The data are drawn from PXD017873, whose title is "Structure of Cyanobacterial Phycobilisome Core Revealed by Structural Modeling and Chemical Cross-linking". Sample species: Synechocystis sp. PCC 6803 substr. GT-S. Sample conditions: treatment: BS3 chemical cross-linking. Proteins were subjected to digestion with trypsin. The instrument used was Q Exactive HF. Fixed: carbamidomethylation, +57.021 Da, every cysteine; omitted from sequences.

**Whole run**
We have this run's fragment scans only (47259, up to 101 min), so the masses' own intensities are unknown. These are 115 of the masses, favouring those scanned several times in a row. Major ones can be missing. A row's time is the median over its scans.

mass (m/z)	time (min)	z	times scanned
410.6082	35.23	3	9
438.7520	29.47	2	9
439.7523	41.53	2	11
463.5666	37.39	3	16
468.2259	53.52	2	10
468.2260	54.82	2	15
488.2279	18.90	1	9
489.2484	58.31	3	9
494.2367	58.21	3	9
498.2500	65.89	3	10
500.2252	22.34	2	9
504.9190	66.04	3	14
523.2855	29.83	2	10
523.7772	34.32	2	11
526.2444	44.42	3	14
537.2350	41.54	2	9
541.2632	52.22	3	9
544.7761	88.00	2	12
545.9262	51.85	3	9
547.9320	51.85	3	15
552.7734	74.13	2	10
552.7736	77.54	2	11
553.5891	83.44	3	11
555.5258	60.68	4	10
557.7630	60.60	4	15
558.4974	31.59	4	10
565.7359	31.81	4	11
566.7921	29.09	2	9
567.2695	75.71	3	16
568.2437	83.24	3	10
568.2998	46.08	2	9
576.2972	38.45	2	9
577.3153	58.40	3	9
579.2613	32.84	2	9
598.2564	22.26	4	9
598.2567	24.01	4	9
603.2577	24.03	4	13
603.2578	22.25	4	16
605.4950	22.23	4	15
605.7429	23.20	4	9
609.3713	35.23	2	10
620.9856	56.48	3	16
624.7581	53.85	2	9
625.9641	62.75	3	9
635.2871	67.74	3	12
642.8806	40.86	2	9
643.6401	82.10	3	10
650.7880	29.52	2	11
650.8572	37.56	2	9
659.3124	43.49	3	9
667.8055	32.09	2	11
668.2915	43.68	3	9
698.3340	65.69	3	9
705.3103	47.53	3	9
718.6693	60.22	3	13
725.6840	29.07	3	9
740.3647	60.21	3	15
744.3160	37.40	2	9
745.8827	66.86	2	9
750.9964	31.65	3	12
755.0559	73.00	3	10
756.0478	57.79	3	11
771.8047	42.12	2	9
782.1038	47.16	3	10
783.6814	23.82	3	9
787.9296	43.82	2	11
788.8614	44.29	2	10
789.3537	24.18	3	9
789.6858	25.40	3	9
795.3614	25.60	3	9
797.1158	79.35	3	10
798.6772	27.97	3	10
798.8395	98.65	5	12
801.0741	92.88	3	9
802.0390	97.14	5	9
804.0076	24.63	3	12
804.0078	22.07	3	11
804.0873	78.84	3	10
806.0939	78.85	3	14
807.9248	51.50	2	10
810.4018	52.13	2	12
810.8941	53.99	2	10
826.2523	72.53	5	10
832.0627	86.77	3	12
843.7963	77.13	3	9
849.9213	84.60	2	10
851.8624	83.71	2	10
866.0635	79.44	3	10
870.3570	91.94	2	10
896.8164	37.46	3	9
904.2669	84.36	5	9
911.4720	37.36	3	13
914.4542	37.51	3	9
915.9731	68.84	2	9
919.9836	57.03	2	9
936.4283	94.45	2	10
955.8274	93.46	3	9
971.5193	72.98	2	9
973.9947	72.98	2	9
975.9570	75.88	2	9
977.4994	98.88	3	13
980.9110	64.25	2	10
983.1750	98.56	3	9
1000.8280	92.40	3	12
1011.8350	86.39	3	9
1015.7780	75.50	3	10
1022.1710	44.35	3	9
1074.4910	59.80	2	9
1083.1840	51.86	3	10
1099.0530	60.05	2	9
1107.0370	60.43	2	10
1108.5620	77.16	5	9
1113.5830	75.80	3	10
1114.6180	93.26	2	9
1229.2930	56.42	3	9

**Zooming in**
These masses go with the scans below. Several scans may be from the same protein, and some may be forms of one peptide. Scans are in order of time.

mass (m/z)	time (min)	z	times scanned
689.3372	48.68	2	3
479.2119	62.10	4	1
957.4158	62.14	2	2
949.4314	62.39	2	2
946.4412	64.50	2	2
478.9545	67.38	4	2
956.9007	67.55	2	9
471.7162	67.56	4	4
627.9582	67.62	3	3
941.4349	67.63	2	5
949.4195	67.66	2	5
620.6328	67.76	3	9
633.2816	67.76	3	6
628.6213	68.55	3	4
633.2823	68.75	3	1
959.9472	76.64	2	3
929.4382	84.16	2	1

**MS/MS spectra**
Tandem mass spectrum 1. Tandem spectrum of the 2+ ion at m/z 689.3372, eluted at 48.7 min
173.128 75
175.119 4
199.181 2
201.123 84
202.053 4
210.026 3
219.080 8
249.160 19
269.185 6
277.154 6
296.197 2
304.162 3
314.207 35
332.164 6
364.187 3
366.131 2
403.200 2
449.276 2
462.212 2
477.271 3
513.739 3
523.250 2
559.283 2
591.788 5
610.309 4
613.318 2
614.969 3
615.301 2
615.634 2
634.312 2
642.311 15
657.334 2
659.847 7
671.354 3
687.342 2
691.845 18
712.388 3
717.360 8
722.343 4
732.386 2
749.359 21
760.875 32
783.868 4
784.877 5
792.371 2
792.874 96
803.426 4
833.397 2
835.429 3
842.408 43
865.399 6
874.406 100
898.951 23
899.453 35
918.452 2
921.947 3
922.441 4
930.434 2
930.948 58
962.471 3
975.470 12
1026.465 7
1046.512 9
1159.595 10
Best match: AM(ox)LAGDASILDER (confidence 85%)
Source protein: Allophycocyanin beta chain (apcB, Q01952)
Marked peaks: 975.470 [y9] | 1159.595 [y11] | 1046.512 [y10] | 219.080 [b2] | 332.164 [b3] | 175.119 [y1] | 803.426 [y7] | 304.162 [y2] | 403.200 [b4] | 732.386 [y6] | 657.334 [p-CH4SO++] | 918.452 [y8]

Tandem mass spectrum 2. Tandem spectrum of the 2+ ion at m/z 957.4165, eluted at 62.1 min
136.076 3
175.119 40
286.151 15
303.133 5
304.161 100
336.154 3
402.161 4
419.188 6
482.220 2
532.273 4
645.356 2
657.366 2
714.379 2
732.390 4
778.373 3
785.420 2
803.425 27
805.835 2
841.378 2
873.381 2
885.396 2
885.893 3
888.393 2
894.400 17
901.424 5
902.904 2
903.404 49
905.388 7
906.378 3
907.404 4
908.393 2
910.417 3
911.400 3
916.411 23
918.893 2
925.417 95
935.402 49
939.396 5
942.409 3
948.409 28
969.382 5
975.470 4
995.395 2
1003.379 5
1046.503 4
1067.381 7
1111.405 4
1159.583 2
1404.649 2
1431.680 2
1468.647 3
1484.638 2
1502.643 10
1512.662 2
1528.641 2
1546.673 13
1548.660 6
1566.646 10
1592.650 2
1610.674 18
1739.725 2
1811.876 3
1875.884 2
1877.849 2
Best match: none found

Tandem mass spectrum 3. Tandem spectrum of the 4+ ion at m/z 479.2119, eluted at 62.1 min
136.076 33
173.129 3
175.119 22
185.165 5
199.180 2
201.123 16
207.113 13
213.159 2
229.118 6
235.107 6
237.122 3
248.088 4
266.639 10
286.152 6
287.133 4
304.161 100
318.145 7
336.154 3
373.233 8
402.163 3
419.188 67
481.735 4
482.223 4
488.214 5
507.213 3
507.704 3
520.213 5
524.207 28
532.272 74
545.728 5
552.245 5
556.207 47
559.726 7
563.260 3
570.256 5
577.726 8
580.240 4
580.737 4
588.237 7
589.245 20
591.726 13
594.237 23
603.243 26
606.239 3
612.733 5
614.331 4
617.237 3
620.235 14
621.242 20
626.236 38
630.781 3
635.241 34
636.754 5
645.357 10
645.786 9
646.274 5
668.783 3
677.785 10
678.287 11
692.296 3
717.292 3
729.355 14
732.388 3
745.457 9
Against scan 1, this peptide measures about 536.16 Da heavier. Shared peaks include that scan's y1, y2 and y6.
Best match: YATYAM(ox)LAGDASILDER, carrying a calcium ion in place of two protons (+37.947 Da) at an undetermined site (confidence 90%)
Source protein: Allophycocyanin beta chain (apcB, Q01952)
Marked peaks: 304.161 [y2] | 532.272 [y4] | 419.188 [y3] | 136.076 [Imm-Y] | 175.119 [y1] | 201.123 [SI internal] | 207.113 [a2] | 645.357 [y5] | 266.639 [y4++] | 318.145 [b3-H2O] | 235.107 [b2] | 286.152 [y2-H2O] | 229.118 [LD internal] | 552.245 [b5-H2O] | 570.256 [b5] | 287.133 [y2-NH3] | 336.154 [b3] | 173.129 [SI-CO internal] | 507.213 [y9++] | 402.163 [y3-NH3] | 732.388 [y6] | 717.292 [b6]

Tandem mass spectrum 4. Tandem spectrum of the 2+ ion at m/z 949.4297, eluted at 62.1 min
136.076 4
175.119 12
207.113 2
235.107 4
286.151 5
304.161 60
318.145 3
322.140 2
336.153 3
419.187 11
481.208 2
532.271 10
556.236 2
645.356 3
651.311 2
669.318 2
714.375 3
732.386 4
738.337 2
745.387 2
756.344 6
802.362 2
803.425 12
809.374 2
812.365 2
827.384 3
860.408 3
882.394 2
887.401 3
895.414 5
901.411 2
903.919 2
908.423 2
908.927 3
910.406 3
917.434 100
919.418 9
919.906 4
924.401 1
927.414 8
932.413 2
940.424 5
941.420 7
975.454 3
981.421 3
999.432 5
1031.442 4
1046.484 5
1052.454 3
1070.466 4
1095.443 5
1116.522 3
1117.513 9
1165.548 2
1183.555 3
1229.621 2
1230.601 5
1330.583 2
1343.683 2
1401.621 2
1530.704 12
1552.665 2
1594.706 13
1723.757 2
Compared with scan 3, the neutral mass is about 15.97 Da lighter. Shared peaks include scan 3's b2, b3, y1, y2, y3, y4, y5 and y6.
Best match: YATYAM(ox)LAGDASILDER + a sodium ion in place of a proton (+21.982 Da) (site open) (confidence 90%)
Source protein: Allophycocyanin beta chain (apcB, Q01952)
Marked peaks: 917.434 [p-CH4SO++] | 304.161 [y2] | 1594.706 [b15] | 1530.704 [b15-CH4SO] | 175.119 [y1] | 803.425 [y7] | 419.187 [y3] | 532.271 [y4] | 286.151 [y2-H2O] | 1095.443 [b10] | 1031.442 [b10-CH4SO] | 732.386 [y6] | 136.076 [Imm-Y] | 235.107 [b2] | 336.153 [b3] | 645.356 [y5] | 318.145 [b3-H2O] | 714.375 [y6-H2O] | 901.411 [b8] | 207.113 [a2] | 812.365 [b7-H2O] | 481.208 [b4-H2O] | 1723.757 [b16]

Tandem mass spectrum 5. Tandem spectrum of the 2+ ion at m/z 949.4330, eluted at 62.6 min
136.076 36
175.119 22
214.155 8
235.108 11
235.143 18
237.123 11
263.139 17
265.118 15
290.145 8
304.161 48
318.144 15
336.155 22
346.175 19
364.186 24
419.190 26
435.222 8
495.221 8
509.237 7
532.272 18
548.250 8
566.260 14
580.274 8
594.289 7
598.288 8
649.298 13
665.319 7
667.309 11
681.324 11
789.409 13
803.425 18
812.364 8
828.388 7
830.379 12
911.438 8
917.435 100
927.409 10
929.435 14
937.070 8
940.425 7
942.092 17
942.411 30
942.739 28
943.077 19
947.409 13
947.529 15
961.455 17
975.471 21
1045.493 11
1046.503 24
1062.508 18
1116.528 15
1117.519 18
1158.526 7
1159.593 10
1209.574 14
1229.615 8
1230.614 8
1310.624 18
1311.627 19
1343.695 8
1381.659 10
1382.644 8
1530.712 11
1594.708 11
The same neutral mass and time as scan 4, whose b2, b3, b15, y2, y3, y4 and y7 are here too. So this is probably the same peptide, though this scan can't settle it alone.
Best match: unidentified

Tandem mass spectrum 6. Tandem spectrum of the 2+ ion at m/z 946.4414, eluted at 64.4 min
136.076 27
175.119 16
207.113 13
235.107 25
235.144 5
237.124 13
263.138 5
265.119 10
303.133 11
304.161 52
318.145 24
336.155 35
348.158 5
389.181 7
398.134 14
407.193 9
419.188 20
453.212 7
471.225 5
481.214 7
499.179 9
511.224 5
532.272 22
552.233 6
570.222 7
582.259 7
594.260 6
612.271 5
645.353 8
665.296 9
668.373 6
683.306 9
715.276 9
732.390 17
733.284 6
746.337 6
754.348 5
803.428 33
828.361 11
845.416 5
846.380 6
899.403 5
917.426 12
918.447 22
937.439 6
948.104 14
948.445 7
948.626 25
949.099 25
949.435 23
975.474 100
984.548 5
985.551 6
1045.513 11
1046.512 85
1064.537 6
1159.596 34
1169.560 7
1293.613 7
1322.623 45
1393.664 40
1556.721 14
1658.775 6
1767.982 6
Compared with scan 4, the neutral mass is about 5.98 Da lighter. The peaks in common include that scan's b3, y1, y2, y3, y4, y5, y6 and y7.
Best match: YATYAM(diox)LAGDASILDER (confidence 90%)
Source protein: Allophycocyanin beta chain (apcB, Q01952)
Marked peaks: 975.474 [y9] | 1046.512 [y10] | 304.161 [y2] | 1322.623 [y12] | 1393.664 [y13] | 336.155 [b3] | 1159.596 [y11] | 803.428 [y7] | 136.076 [Imm-Y] | 235.107 [b2] | 318.145 [b3-H2O] | 532.272 [y4] | 918.447 [y8] | 419.188 [y3] | 732.390 [y6] | 175.119 [y1] | 1556.721 [y14] | 237.124 [TY-CO internal] | 207.113 [a2] | 828.361 [b7-H2O] | 265.119 [TY internal] | 407.193 [ATYA internal] | 715.276 [b6-H2O] | 645.353 [y5] | 937.439 [p-H2O++] | 733.284 [b6] | 348.158 [AM(diox)L internal] | 899.403 [b8-H2O] | 511.224 [YAM(diox)L internal]

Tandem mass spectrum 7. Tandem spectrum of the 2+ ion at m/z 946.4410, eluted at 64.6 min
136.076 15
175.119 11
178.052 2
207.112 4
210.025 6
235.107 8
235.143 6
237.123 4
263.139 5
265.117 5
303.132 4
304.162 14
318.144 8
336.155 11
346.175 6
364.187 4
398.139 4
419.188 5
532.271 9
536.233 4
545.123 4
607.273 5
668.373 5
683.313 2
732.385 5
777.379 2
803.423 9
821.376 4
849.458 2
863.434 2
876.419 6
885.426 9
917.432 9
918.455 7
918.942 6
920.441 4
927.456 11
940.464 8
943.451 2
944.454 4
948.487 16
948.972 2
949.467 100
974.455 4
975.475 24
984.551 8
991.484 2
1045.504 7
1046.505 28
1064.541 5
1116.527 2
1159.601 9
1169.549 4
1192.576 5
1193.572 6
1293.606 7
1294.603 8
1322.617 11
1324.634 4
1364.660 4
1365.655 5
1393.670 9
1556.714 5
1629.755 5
Same precursor as scan 6 and at about the same time. Shared peaks include that scan's y7, y8, y9, y10, y11, y12, y13 and y14.
Best match: YATYAM(diox)LAGDASILDER (confidence 90%)
Source protein: Allophycocyanin beta chain (apcB, Q01952)
Marked peaks: 1046.505 [y10] | 975.475 [y9] | 136.076 [Imm-Y] | 304.162 [y2] | 336.155 [b3] | 1322.617 [y12] | 175.119 [y1] | 803.423 [y7] | 1159.601 [y11] | 1393.670 [y13] | 532.271 [y4] | 318.144 [b3-H2O] | 235.107 [b2] | 918.455 [y8] | 732.385 [y6] | 419.188 [y3] | 1556.714 [y14] | 207.112 [a2] | 398.139 [YAM(diox) internal]

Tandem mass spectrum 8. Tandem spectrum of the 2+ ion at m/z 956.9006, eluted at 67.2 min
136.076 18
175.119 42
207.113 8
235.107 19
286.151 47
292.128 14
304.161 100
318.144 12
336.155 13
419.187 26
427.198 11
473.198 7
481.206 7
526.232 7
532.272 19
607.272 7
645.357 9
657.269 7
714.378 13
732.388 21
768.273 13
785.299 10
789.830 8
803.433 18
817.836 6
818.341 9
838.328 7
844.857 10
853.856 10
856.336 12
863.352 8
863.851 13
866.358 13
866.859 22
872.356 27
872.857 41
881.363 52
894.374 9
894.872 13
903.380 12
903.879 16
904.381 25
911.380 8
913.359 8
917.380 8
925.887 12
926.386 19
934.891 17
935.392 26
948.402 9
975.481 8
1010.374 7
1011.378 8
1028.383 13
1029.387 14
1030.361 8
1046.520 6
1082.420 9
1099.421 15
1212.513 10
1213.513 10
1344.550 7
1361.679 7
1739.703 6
Against scan 6, this peptide measures about 20.92 Da heavier. The peaks in common include scan 6's b2, b3, y1, y2, y3, y4, y5 and y6.
Best match: YATYAMLAGDASILDER with an iron(III) ion in place of three protons (+52.911 Da) (unlocalised) (confidence 90%)
Source protein: Allophycocyanin beta chain (apcB, Q01952)
Marked peaks: 304.161 [y2] | 286.151 [y2-H2O] | 175.119 [y1] | 419.187 [y3] | 866.859 [y16-NH3++] | 732.388 [y6] | 532.272 [y4] | 235.107 [b2] | 136.076 [Imm-Y] | 1099.421 [y10] | 1029.387 [y9 iso1] | 714.378 [y6-H2O] | 1028.383 [y9] | 866.358 [y16-H2O++] | 336.155 [b3] | 318.144 [b3-H2O] | 1213.513 [y11 iso1] | 1212.513 [y11] | 645.357 [y5] | 207.113 [a2] | 1011.378 [y9-H2O iso1] | 481.206 [b4-H2O] | 1010.374 [y9-H2O]

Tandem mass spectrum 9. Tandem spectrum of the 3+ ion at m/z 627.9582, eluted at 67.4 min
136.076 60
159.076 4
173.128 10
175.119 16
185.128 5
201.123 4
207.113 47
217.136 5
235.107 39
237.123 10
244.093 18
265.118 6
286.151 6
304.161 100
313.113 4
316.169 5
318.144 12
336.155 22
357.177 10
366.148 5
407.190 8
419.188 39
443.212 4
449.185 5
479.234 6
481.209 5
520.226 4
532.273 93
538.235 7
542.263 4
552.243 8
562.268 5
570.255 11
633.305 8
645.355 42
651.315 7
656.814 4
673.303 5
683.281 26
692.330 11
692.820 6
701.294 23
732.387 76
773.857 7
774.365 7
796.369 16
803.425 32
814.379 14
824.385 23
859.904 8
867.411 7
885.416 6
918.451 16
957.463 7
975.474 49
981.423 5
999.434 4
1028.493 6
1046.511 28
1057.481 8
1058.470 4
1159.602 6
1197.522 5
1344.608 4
Compared with scan 4, this peptide measures about 15.99 Da lighter. Recurring here: that scan's b3, y1, y2, y3, y4, y5, y6 and y7. Moved by the same mass: that scan's b8 to 885.416.
Best match: YATYAMLAGDASILDER plus a sodium ion in place of a proton (+21.982 Da), site not determined (confidence 90%)
Source protein: Allophycocyanin beta chain (apcB, Q01952)
Marked peaks: 304.161 [y2] | 532.273 [y4] | 732.387 [y6] | 136.076 [Imm-Y] | 207.113 [a2] | 645.355 [y5] | 419.188 [y3] | 235.107 [b2] | 803.425 [y7] | 683.281 [b6-H2O] | 701.294 [b6] | 824.385 [y15++] | 336.155 [b3] | 175.119 [y1] | 796.369 [b7-H2O] | 814.379 [b7] | 318.144 [b3-H2O] | 692.330 [y13++] | 570.255 [b5] | 173.128 [SI-CO internal] | 237.123 [TY-CO internal] | 407.190 [ATYA internal] | 552.243 [b5-H2O] | 859.904 [y16++] | 774.365 [y14++ iso1] | 867.411 [b8-H2O] | 773.857 [y14++] | 265.118 [TY internal] | 479.234 [YAML internal] | 885.416 [b8] | 286.151 [y2-H2O] | 185.128 [LA internal] | 366.148 [YAM internal] | 481.209 [b4-H2O] | 673.303 [a6] | 316.169 [AML internal] | 542.263 [a5] | 201.123 [SI internal] | 656.814 [y12++] | 159.076 [AS internal]

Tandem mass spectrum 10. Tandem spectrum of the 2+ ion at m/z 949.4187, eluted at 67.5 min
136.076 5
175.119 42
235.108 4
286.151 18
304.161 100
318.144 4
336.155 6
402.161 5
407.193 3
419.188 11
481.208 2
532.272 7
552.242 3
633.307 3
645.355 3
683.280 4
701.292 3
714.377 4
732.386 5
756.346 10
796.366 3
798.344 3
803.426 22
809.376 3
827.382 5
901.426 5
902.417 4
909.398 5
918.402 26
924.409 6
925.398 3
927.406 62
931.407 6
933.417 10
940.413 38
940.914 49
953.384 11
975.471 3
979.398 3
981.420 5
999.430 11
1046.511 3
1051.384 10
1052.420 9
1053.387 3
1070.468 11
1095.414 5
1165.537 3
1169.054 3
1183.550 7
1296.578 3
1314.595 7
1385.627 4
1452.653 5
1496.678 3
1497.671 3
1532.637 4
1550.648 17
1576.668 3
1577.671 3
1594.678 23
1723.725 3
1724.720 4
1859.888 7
Best match: unidentified

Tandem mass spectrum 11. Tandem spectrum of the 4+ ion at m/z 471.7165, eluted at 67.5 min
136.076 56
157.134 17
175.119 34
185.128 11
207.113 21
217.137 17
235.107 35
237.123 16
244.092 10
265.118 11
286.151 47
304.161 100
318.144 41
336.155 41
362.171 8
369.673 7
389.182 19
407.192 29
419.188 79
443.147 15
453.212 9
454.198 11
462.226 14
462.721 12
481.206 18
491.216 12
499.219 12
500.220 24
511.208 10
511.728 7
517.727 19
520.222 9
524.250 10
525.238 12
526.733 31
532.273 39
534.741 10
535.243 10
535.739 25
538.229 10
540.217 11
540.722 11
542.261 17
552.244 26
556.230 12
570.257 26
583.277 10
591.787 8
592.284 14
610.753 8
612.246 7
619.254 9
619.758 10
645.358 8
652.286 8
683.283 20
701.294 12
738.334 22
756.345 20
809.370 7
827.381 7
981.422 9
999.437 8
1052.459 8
Relative to scan 9, this peptide measures about 1.98 Da heavier. The peaks in common include that scan's b2, b3, b5, b6, y1 and y2.
Best match: YATYAMLAGDASILDER plus an aluminium ion in place of three protons (+23.958 Da), site not determined (confidence 90%)
Source protein: Allophycocyanin beta chain (apcB, Q01952)
Marked peaks: 304.161 [y2] | 136.076 [Imm-Y] | 286.151 [y2-H2O] | 336.155 [b3] | 318.144 [b3-H2O] | 235.107 [b2] | 175.119 [y1] | 526.733 [y10-H2O++] | 407.192 [ATYA internal] | 552.244 [b5-H2O] | 570.257 [b5] | 535.739 [y10++] | 500.220 [y9++] | 738.334 [y6-H2O] | 207.113 [a2] | 683.283 [b6-H2O] | 756.345 [y6] | 481.206 [b4-H2O] | 157.134 [LA-CO internal] | 542.261 [a5] | 237.123 [TY-CO internal] | 443.147 [y3] | 592.284 [y11++] | 491.216 [y9-H2O++] | 499.219 [b4] | 556.230 [y4] | 701.294 [b6] | 265.118 [TY internal] | 185.128 [LA internal] | 244.092 [AGD internal] | 583.277 [y11-H2O++] | 981.422 [y9-H2O] | 999.437 [y9] | 1052.459 [y10-H2O] | 652.286 [y5-NH3] | 809.370 [y7-H2O] | 369.673 [y6-H2O++] | 827.381 [y7]

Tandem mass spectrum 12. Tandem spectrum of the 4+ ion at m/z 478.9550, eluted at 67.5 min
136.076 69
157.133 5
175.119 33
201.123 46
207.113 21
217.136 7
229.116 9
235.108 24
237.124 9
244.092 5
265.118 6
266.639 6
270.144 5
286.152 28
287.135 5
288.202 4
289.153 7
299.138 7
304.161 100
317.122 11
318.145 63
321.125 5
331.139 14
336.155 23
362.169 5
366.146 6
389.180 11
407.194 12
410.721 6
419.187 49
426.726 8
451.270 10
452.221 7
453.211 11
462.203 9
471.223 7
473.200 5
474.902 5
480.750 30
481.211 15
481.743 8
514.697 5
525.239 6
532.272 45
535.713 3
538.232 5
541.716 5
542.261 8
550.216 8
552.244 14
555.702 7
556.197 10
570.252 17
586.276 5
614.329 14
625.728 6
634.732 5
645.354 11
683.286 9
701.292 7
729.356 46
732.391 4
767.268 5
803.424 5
Same neutral mass as scan 8, in a different charge state and at about the same time. The peaks in common include that scan's b2, b3, y1, y2, y3, y4, y5 and y6.
Best match: YATYAMLAGDASILDER with an iron(III) ion in place of three protons (+52.911 Da); the site is not settled (confidence 90%)
Source protein: Allophycocyanin beta chain (apcB, Q01952)
Marked peaks: 304.161 [y2] | 136.076 [Imm-Y] | 318.145 [b3-H2O] | 419.187 [y3] | 201.123 [SI internal] | 532.272 [y4] | 175.119 [y1] | 286.152 [y2-H2O] | 235.108 [b2] | 336.155 [b3] | 207.113 [a2] | 570.252 [b5] | 481.211 [b4-H2O] | 552.244 [b5-H2O] | 407.194 [ATYA internal] | 645.354 [y5] | 683.286 [b6-H2O] | 229.116 [LD internal] | 237.124 [TY-CO internal] | 550.216 [y10++] | 542.261 [a5] | 701.292 [b6] | 366.146 [YAM internal] | 265.118 [TY internal] | 266.639 [y4++] | 287.135 [y2-NH3] | 514.697 [y9++] | 803.424 [y7] | 732.391 [y6]

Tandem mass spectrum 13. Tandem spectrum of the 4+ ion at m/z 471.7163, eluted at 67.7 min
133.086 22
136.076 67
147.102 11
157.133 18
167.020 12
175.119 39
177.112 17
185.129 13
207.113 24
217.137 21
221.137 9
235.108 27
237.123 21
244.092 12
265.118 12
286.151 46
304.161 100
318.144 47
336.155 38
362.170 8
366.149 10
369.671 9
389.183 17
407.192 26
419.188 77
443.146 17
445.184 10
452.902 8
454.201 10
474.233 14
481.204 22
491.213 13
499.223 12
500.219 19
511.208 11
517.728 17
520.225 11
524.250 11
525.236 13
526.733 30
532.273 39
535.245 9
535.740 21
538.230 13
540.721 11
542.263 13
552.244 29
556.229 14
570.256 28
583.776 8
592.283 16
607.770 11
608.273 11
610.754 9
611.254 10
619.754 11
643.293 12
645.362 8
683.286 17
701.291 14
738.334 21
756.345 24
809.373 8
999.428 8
The same precursor as scan 11 and at about the same time. Shared peaks include that scan's y2, y3, y4, y6, y9, y9++, y10++ and y11++.
Best match: YATYAMLAGDASILDER with an aluminium ion in place of three protons (+23.958 Da); the site is not settled (confidence 90%)
Source protein: Allophycocyanin beta chain (apcB, Q01952)
Marked peaks: 304.161 [y2] | 136.076 [Imm-Y] | 318.144 [b3-H2O] | 286.151 [y2-H2O] | 175.119 [y1] | 336.155 [b3] | 526.733 [y10-H2O++] | 552.244 [b5-H2O] | 570.256 [b5] | 235.108 [b2] | 407.192 [ATYA internal] | 207.113 [a2] | 756.345 [y6] | 481.204 [b4-H2O] | 535.740 [y10++] | 738.334 [y6-H2O] | 237.123 [TY-CO internal] | 500.219 [y9++] | 157.133 [LA-CO internal] | 443.146 [y3] | 683.286 [b6-H2O] | 592.283 [y11++] | 556.229 [y4] | 701.291 [b6] | 491.213 [y9-H2O++] | 542.263 [a5] | 185.129 [LA internal] | 244.092 [AGD internal] | 265.118 [TY internal] | 499.223 [b4] | 366.149 [YAM internal] | 369.671 [y6-H2O++] | 999.428 [y9] | 809.373 [y7-H2O]

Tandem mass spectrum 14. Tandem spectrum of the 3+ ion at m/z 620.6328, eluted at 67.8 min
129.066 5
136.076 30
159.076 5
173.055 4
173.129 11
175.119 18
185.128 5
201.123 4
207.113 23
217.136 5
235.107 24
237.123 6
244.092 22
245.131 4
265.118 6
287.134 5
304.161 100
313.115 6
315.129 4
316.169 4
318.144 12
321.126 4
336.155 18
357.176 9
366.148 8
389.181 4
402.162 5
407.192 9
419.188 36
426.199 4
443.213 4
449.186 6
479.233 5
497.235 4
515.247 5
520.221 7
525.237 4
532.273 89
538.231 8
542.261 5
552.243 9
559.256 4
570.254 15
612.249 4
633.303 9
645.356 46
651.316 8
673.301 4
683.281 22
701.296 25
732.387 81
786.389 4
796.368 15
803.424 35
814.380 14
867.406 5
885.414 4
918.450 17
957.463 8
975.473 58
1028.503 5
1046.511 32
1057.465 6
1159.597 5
Against scan 9, the neutral mass is about 21.98 Da lighter. The peaks in common include scan 9's b8, y1, y2, y3, y4, y5, y6 and y7.
Best match: YATYAMLAGDASILDER (confidence 95%)
Source protein: Allophycocyanin beta chain (apcB, Q01952)
Marked peaks: 304.161 [y2] | 532.273 [y4] | 732.387 [y6] | 975.473 [y9] | 645.356 [y5] | 419.188 [y3] | 803.424 [y7] | 1046.511 [y10] | 136.076 [Imm-Y] | 701.296 [b6] | 235.107 [b2] | 207.113 [a2] | 683.281 [b6-H2O] | 244.092 [AGD internal] | 336.155 [b3] | 175.119 [y1] | 918.450 [y8] | 796.368 [b7-H2O] | 570.254 [b5] | 814.380 [b7] | 318.144 [b3-H2O] | 173.129 [SI-CO internal] | 357.176 [LAGD internal] | 552.243 [b5-H2O] | 407.192 [ATYA internal] | 957.463 [y9-H2O] | 366.148 [YAM internal] | 237.123 [TY-CO internal] | 1057.465 [b10] | 265.118 [TY internal] | 1028.503 [y10-H2O] | 479.233 [y9-H2O++] | 185.128 [LA internal] | 515.247 [y4-NH3] | 542.261 [a5] | 129.066 [AG internal] | 402.162 [y3-NH3] | 1159.597 [y11] | 217.136 [ML-CO internal] | 159.076 [AS internal] | 287.134 [y2-NH3] | 867.406 [b8-H2O] | 201.123 [SI internal] | 885.414 [b8] | 786.389 [a7] | 316.169 [AML internal] | 673.301 [a6] | 245.131 [ML internal] | 315.129 [AGDA internal] | 173.055 [GD internal]

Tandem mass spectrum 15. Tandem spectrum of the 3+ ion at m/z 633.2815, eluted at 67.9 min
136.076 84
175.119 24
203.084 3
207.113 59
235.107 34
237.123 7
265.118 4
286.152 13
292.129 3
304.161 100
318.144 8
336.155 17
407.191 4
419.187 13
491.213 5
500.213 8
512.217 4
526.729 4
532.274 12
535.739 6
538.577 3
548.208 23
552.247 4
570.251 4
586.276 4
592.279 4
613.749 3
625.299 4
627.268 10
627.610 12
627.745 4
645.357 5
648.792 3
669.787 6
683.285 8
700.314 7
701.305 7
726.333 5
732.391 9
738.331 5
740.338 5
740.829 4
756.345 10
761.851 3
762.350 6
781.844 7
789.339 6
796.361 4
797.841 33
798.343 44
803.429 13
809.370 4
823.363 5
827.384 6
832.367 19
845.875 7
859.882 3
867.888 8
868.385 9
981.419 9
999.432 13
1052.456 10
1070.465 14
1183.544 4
Compared with scan 3, the neutral mass is about 16.00 Da lighter. Shared peaks include scan 3's b3, b5, y1, y2, y3, y4, y5 and y6.
Best match: YATYAMLAGDASILDER + a calcium ion in place of two protons (+37.947 Da) (site open) (confidence 90%)
Source protein: Allophycocyanin beta chain (apcB, Q01952)
Marked peaks: 304.161 [y2] | 136.076 [Imm-Y] | 207.113 [a2] | 235.107 [b2] | 175.119 [y1] | 832.367 [y15++] | 336.155 [b3] | 803.429 [y7] | 286.152 [y2-H2O] | 419.187 [y3] | 627.610 [p-NH3+++] | 532.274 [y4] | 868.385 [y16++ iso1] | 732.391 [y6] | 318.144 [b3-H2O] | 683.285 [b6-H2O] | 867.888 [y16++] | 700.314 [y13++] | 237.123 [TY-CO internal] | 781.844 [y14++] | 823.363 [y15-H2O++] | 645.357 [y5] | 796.361 [b7-H2O] | 552.247 [b5-H2O] | 265.118 [TY internal] | 570.251 [b5] | 407.191 [ATYA internal] | 203.084 [AM internal]

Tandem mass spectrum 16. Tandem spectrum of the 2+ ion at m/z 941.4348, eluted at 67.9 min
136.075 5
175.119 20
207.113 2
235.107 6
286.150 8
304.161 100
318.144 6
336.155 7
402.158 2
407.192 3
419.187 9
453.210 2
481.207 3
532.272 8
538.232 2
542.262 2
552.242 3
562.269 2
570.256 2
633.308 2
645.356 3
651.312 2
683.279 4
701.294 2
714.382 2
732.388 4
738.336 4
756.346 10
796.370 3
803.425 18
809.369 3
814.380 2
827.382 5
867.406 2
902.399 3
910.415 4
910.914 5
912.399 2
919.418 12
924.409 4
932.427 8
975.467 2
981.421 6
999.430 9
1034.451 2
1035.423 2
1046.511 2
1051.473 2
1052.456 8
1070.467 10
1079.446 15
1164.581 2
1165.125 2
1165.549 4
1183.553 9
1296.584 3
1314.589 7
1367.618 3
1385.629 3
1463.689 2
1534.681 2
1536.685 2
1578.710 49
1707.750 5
Same neutral mass as scan 9, at another charge and at about the same time. Shared peaks include scan 9's b7, y1, y2, y3, y4, y5, y6 and y7.
Best match: YATYAMLAGDASILDER + a sodium ion in place of a proton (+21.982 Da) (site open) (confidence 90%)
Source protein: Allophycocyanin beta chain (apcB, Q01952)
Marked peaks: 304.161 [y2] | 1578.710 [b15] | 175.119 [y1] | 803.425 [y7] | 1079.446 [b10] | 419.187 [y3] | 932.427 [p-H2O++] | 532.272 [y4] | 286.150 [y2-H2O] | 336.155 [b3] | 318.144 [b3-H2O] | 235.107 [b2] | 136.075 [Imm-Y] | 1707.750 [b16] | 683.279 [b6-H2O] | 732.388 [y6] | 407.192 [ATYA internal] | 796.370 [b7-H2O] | 552.242 [b5-H2O] | 645.356 [y5] | 481.207 [b4-H2O] | 207.113 [a2] | 570.256 [b5] | 867.406 [b8-H2O] | 701.294 [b6] | 714.382 [y6-H2O] | 814.380 [b7] | 1051.473 [y10-NH3] | 542.262 [a5] | 402.158 [y3-NH3] | 1463.689 [b14]

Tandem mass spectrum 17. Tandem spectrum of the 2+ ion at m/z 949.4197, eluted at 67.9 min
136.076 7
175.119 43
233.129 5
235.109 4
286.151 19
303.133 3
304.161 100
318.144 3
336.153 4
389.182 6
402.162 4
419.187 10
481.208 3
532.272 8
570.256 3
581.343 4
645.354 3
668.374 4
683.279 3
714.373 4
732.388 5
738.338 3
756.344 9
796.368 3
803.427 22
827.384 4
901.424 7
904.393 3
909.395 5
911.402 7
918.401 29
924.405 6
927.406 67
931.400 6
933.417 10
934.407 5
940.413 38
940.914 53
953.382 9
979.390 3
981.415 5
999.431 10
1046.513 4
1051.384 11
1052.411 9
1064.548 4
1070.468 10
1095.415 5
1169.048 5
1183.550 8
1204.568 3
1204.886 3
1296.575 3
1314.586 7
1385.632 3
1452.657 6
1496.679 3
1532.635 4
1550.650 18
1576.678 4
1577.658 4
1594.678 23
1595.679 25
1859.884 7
The same neutral mass as scan 15, at another charge and at about the same time. The peaks in common include that scan's b5, y1, y2, y3, y4, y5, y6 and y7.
Best match: YATYAMLAGDASILDER and a calcium ion in place of two protons (+37.947 Da), position not fixed by the fragments (confidence 90%)
Source protein: Allophycocyanin beta chain (apcB, Q01952)
Marked peaks: 304.161 [y2] | 940.914 [p-NH3++] | 175.119 [y1] | 940.413 [p-H2O++] | 1595.679 [b15 iso1] | 1594.678 [b15] | 803.427 [y7] | 286.151 [y2-H2O] | 419.187 [y3] | 532.272 [y4] | 136.076 [Imm-Y] | 732.388 [y6] | 1095.415 [b10] | 336.153 [b3] | 402.162 [y3-NH3] | 1576.678 [b15-H2O] | 714.373 [y6-H2O] | 235.109 [b2] | 796.368 [b7-H2O] | 683.279 [b6-H2O] | 570.256 [b5] | 318.144 [b3-H2O] | 645.354 [y5] | 481.208 [b4-H2O]

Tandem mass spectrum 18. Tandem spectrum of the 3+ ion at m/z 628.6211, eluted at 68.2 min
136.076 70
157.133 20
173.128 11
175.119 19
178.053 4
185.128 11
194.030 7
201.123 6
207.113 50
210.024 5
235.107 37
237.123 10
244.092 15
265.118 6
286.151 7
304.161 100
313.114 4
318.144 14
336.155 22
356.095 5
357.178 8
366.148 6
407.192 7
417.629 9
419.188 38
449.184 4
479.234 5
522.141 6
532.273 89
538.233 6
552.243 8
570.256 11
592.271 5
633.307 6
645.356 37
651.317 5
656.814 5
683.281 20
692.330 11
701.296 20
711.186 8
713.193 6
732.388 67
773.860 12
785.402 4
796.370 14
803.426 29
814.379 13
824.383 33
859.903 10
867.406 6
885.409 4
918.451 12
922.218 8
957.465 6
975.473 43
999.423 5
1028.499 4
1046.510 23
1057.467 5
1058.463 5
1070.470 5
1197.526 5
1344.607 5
Same neutral mass as scan 11, at another charge. A modification may sit on another residue here, which would move the fragments between the two sites. Shared peaks include scan 11's b2, b3, b5, b6, y1, y2 and y9.
Best match: YATYAMLAGDASILDER plus an aluminium ion in place of three protons (+23.958 Da), site not determined (confidence 90%)
Source protein: Allophycocyanin beta chain (apcB, Q01952)
Marked peaks: 304.161 [y2] | 532.273 [y4] | 136.076 [Imm-Y] | 732.388 [y6] | 207.113 [a2] | 419.188 [y3] | 645.356 [y5] | 235.107 [b2] | 803.426 [y7] | 336.155 [b3] | 683.281 [b6-H2O] | 701.296 [b6] | 157.133 [LA-CO internal] | 175.119 [y1] | 318.144 [b3-H2O] | 796.370 [b7-H2O] | 814.379 [b7] | 570.256 [b5] | 185.128 [LA internal] | 173.128 [SI-CO internal] | 237.123 [TY-CO internal] | 552.243 [b5-H2O] | 286.151 [y2-H2O] | 407.192 [ATYA internal] | 867.406 [b8-H2O] | 265.118 [TY internal] | 201.123 [SI internal] | 366.148 [YAM internal] | 479.234 [YAML internal] | 1070.470 [y10] | 999.423 [y9] | 885.409 [b8]

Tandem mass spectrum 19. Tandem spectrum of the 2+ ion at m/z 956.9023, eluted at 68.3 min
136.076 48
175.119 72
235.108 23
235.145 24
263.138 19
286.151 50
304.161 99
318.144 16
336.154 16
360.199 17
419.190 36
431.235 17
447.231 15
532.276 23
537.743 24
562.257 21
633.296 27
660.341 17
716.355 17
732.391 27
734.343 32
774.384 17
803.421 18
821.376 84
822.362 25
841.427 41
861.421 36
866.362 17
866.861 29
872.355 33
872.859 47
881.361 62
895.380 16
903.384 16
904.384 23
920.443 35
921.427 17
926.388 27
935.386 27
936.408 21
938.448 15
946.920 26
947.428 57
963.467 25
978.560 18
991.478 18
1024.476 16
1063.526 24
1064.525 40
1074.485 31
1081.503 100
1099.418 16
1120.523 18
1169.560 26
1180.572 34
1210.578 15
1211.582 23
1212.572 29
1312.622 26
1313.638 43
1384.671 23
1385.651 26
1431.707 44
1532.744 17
Same neutral mass as scan 12, in a different charge state. Recurring here: that scan's b2, b3, y1, y2, y3, y4, y6 and y7.
Best match: YATYAMLAGDASILDER and an iron(III) ion in place of three protons (+52.911 Da), position not fixed by the fragments (confidence 90%)
Source protein: Allophycocyanin beta chain (apcB, Q01952)
Marked peaks: 304.161 [y2] | 175.119 [y1] | 286.151 [y2-H2O] | 136.076 [Imm-Y] | 419.190 [y3] | 866.861 [y16-NH3++] | 732.391 [y6] | 235.108 [b2] | 532.276 [y4] | 803.421 [y7] | 866.362 [y16-H2O++] | 1099.418 [y10] | 318.144 [b3-H2O] | 336.154 [b3]

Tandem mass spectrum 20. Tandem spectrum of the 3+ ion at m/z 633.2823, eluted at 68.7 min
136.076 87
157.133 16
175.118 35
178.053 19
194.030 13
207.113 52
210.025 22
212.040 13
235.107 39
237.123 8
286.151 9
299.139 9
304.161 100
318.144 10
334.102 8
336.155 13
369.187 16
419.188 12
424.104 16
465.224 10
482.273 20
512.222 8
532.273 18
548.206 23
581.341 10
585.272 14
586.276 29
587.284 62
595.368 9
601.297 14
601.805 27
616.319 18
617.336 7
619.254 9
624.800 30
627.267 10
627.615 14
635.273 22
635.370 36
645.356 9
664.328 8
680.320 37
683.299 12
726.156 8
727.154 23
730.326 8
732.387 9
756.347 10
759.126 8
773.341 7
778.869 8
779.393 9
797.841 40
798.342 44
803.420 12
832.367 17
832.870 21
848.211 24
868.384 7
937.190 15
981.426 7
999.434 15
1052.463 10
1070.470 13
The same neutral mass as scan 17, at another charge. The peaks in common include that scan's b3, y1, y2, y3, y4, y5, y6 and y7.
Best match: YATYAMLAGDASILDER with a calcium ion in place of two protons (+37.947 Da) (unlocalised) (confidence 90%)
Source protein: Allophycocyanin beta chain (apcB, Q01952)
Marked peaks: 304.161 [y2] | 136.076 [Imm-Y] | 207.113 [a2] | 235.107 [b2] | 175.118 [y1] | 832.870 [y15++ iso1] | 532.273 [y4] | 832.367 [y15++] | 336.155 [b3] | 803.420 [y7] | 419.188 [y3] | 318.144 [b3-H2O] | 732.387 [y6] | 645.356 [y5] | 286.151 [y2-H2O]

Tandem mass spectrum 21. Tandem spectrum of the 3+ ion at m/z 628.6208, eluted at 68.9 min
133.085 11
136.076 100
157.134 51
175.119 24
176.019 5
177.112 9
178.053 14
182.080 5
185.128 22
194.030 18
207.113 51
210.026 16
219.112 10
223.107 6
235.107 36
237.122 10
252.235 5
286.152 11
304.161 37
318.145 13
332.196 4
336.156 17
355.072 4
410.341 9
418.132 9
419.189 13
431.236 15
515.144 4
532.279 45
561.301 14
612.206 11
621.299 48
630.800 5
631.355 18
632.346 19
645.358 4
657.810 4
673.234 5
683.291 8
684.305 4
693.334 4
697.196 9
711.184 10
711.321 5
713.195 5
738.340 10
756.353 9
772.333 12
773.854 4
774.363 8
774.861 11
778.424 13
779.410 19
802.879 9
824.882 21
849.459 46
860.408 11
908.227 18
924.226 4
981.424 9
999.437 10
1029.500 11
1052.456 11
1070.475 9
Same precursor as scan 18. Recurring here: scan 18's b3, y1, y2, y3, y4, y5, y9 and y10.
Best match: YATYAMLAGDASILDER, carrying an aluminium ion in place of three protons (+23.958 Da) at an undetermined site (confidence 90%)
Source protein: Allophycocyanin beta chain (apcB, Q01952)
Marked peaks: 136.076 [Imm-Y] | 207.113 [a2] | 157.134 [LA-CO internal] | 532.279 [y4] | 304.161 [y2] | 235.107 [b2] | 175.119 [y1] | 185.128 [LA internal] | 336.156 [b3] | 419.189 [y3] | 318.145 [b3-H2O] | 1052.456 [y10-H2O] | 774.861 [y14++] | 286.152 [y2-H2O] | 999.437 [y9] | 1070.475 [y10] | 981.424 [y9-H2O] | 683.291 [b6-H2O] | 645.358 [y5] | 684.305 [y13-H2O++] | 657.810 [y12++]

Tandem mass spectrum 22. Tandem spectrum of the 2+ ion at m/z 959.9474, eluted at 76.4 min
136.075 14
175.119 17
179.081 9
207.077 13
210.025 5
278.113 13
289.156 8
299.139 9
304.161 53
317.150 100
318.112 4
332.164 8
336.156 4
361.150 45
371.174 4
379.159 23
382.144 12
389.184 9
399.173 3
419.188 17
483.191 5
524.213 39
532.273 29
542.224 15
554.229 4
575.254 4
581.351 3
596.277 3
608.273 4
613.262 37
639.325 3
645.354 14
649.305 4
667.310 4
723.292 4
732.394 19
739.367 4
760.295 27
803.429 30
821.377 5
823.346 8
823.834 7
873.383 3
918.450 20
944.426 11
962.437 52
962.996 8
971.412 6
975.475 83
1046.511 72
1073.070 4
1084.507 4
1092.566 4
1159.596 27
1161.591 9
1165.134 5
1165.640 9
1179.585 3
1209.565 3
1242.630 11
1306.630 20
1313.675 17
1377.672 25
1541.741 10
Compared with scan 3, this peptide measures about 5.06 Da heavier. Recurring here: scan 3's y1, y2, y3, y4, y5 and y6.
Best match: (carb)-YATYAM(ox)LAGDASILDER (confidence 90%)
Source protein: Allophycocyanin beta chain (apcB, Q01952)
Marked peaks: 975.475 [y9] | 1046.511 [y10] | 304.161 [y2] | 361.150 [b3-H2O] | 524.213 [b4-H2O] | 613.262 [b5] | 803.429 [y7] | 532.273 [y4] | 1159.596 [y11] | 760.295 [b6] | 1377.672 [y13] | 379.159 [b3] | 1306.630 [y12] | 918.450 [y8] | 732.394 [y6] | 419.188 [y3] | 175.119 [y1] | 1313.675 [y13-CH4SO] | 542.224 [b4] | 136.075 [Imm-Y] | 645.354 [y5] | 207.077 [b1] | 278.113 [b2] | 382.144 [YAM(ox) internal] | 1242.630 [y12-CH4SO] | 944.426 [b8] | 389.184 [M(ox)LAG internal] | 179.081 [a1] | 332.164 [AM(ox)L internal] | 483.191 [TYAM(ox) internal] | 336.156 [ATY internal] | 873.383 [b7]

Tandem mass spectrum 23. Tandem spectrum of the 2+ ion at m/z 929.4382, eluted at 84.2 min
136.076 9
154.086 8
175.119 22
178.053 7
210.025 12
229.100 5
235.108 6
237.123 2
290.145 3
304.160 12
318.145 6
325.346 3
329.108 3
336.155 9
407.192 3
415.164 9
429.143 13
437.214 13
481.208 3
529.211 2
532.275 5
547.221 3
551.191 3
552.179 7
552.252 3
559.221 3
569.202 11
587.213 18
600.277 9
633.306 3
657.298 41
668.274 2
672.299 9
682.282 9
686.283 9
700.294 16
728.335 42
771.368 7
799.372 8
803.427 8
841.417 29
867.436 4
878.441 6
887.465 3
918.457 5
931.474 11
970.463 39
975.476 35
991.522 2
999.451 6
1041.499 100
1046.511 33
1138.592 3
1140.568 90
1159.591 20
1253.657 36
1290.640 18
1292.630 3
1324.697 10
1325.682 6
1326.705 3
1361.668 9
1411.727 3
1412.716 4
Best match: YAT(-h2o)YAM(ox)LAGDASILDER (confidence 40%)
Source protein: Allophycocyanin beta chain (apcB, Q01952), if the peptide is right
Marked peaks: 975.476 [y9] | 1046.511 [y10] | 175.119 [y1] | 1159.591 [y11] | 304.160 [y2] | 136.076 [Imm-Y] | 803.427 [y7] | 318.145 [b3] | 235.108 [b2] | 532.275 [y4] | 918.457 [y8] | 481.208 [b4]

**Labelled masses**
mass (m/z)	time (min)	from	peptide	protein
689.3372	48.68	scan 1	AM(ox)LAGDASILDER	apcB
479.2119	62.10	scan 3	YATYAM(ox)LAGDASILDER with a calcium ion in place of two protons (+37.947 Da) (unlocalised)	apcB
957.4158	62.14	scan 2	unknown	-
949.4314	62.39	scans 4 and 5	YATYAM(ox)LAGDASILDER with a sodium ion in place of a proton (+21.982 Da) (unlocalised)	apcB
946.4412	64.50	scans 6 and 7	YATYAM(diox)LAGDASILDER	apcB
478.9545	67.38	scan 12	YATYAMLAGDASILDER + an iron(III) ion in place of three protons (+52.911 Da) (site open)	apcB
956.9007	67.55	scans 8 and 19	YATYAMLAGDASILDER with an iron(III) ion in place of three protons (+52.911 Da); the site is not settled	apcB
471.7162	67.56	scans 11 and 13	YATYAMLAGDASILDER with an aluminium ion in place of three protons (+23.958 Da); the site is not settled	apcB
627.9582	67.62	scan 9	YATYAMLAGDASILDER, carrying a sodium ion in place of a proton (+21.982 Da) at an undetermined site	apcB
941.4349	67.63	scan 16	YATYAMLAGDASILDER plus a sodium ion in place of a proton (+21.982 Da), site not determined	apcB
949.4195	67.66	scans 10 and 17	YATYAMLAGDASILDER with a calcium ion in place of two protons (+37.947 Da); the site is not settled	apcB
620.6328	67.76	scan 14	YATYAMLAGDASILDER	apcB
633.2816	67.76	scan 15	YATYAMLAGDASILDER and a calcium ion in place of two protons (+37.947 Da), position not fixed by the fragments	apcB
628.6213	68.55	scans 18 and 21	YATYAMLAGDASILDER and an aluminium ion in place of three protons (+23.958 Da), position not fixed by the fragments	apcB
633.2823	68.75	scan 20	YATYAMLAGDASILDER + a calcium ion in place of two protons (+37.947 Da) (site open)	apcB
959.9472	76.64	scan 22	(carb)-YATYAM(ox)LAGDASILDER	apcB
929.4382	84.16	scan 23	YAT(-h2o)YAM(ox)LAGDASILDER (only a guess)	apcB, if the peptide is right

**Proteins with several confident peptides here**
- Scans 1, 3, 4, 6, 7, 8, 9, 11, 12, 13, 14, 15, 16, 17, 18, 19, 20, 21 and 22: 2 peptides of Allophycocyanin beta chain (apcB, Q01952). These scans cover residues 91-107 of its 161 residues. Scan 23 may belong here too.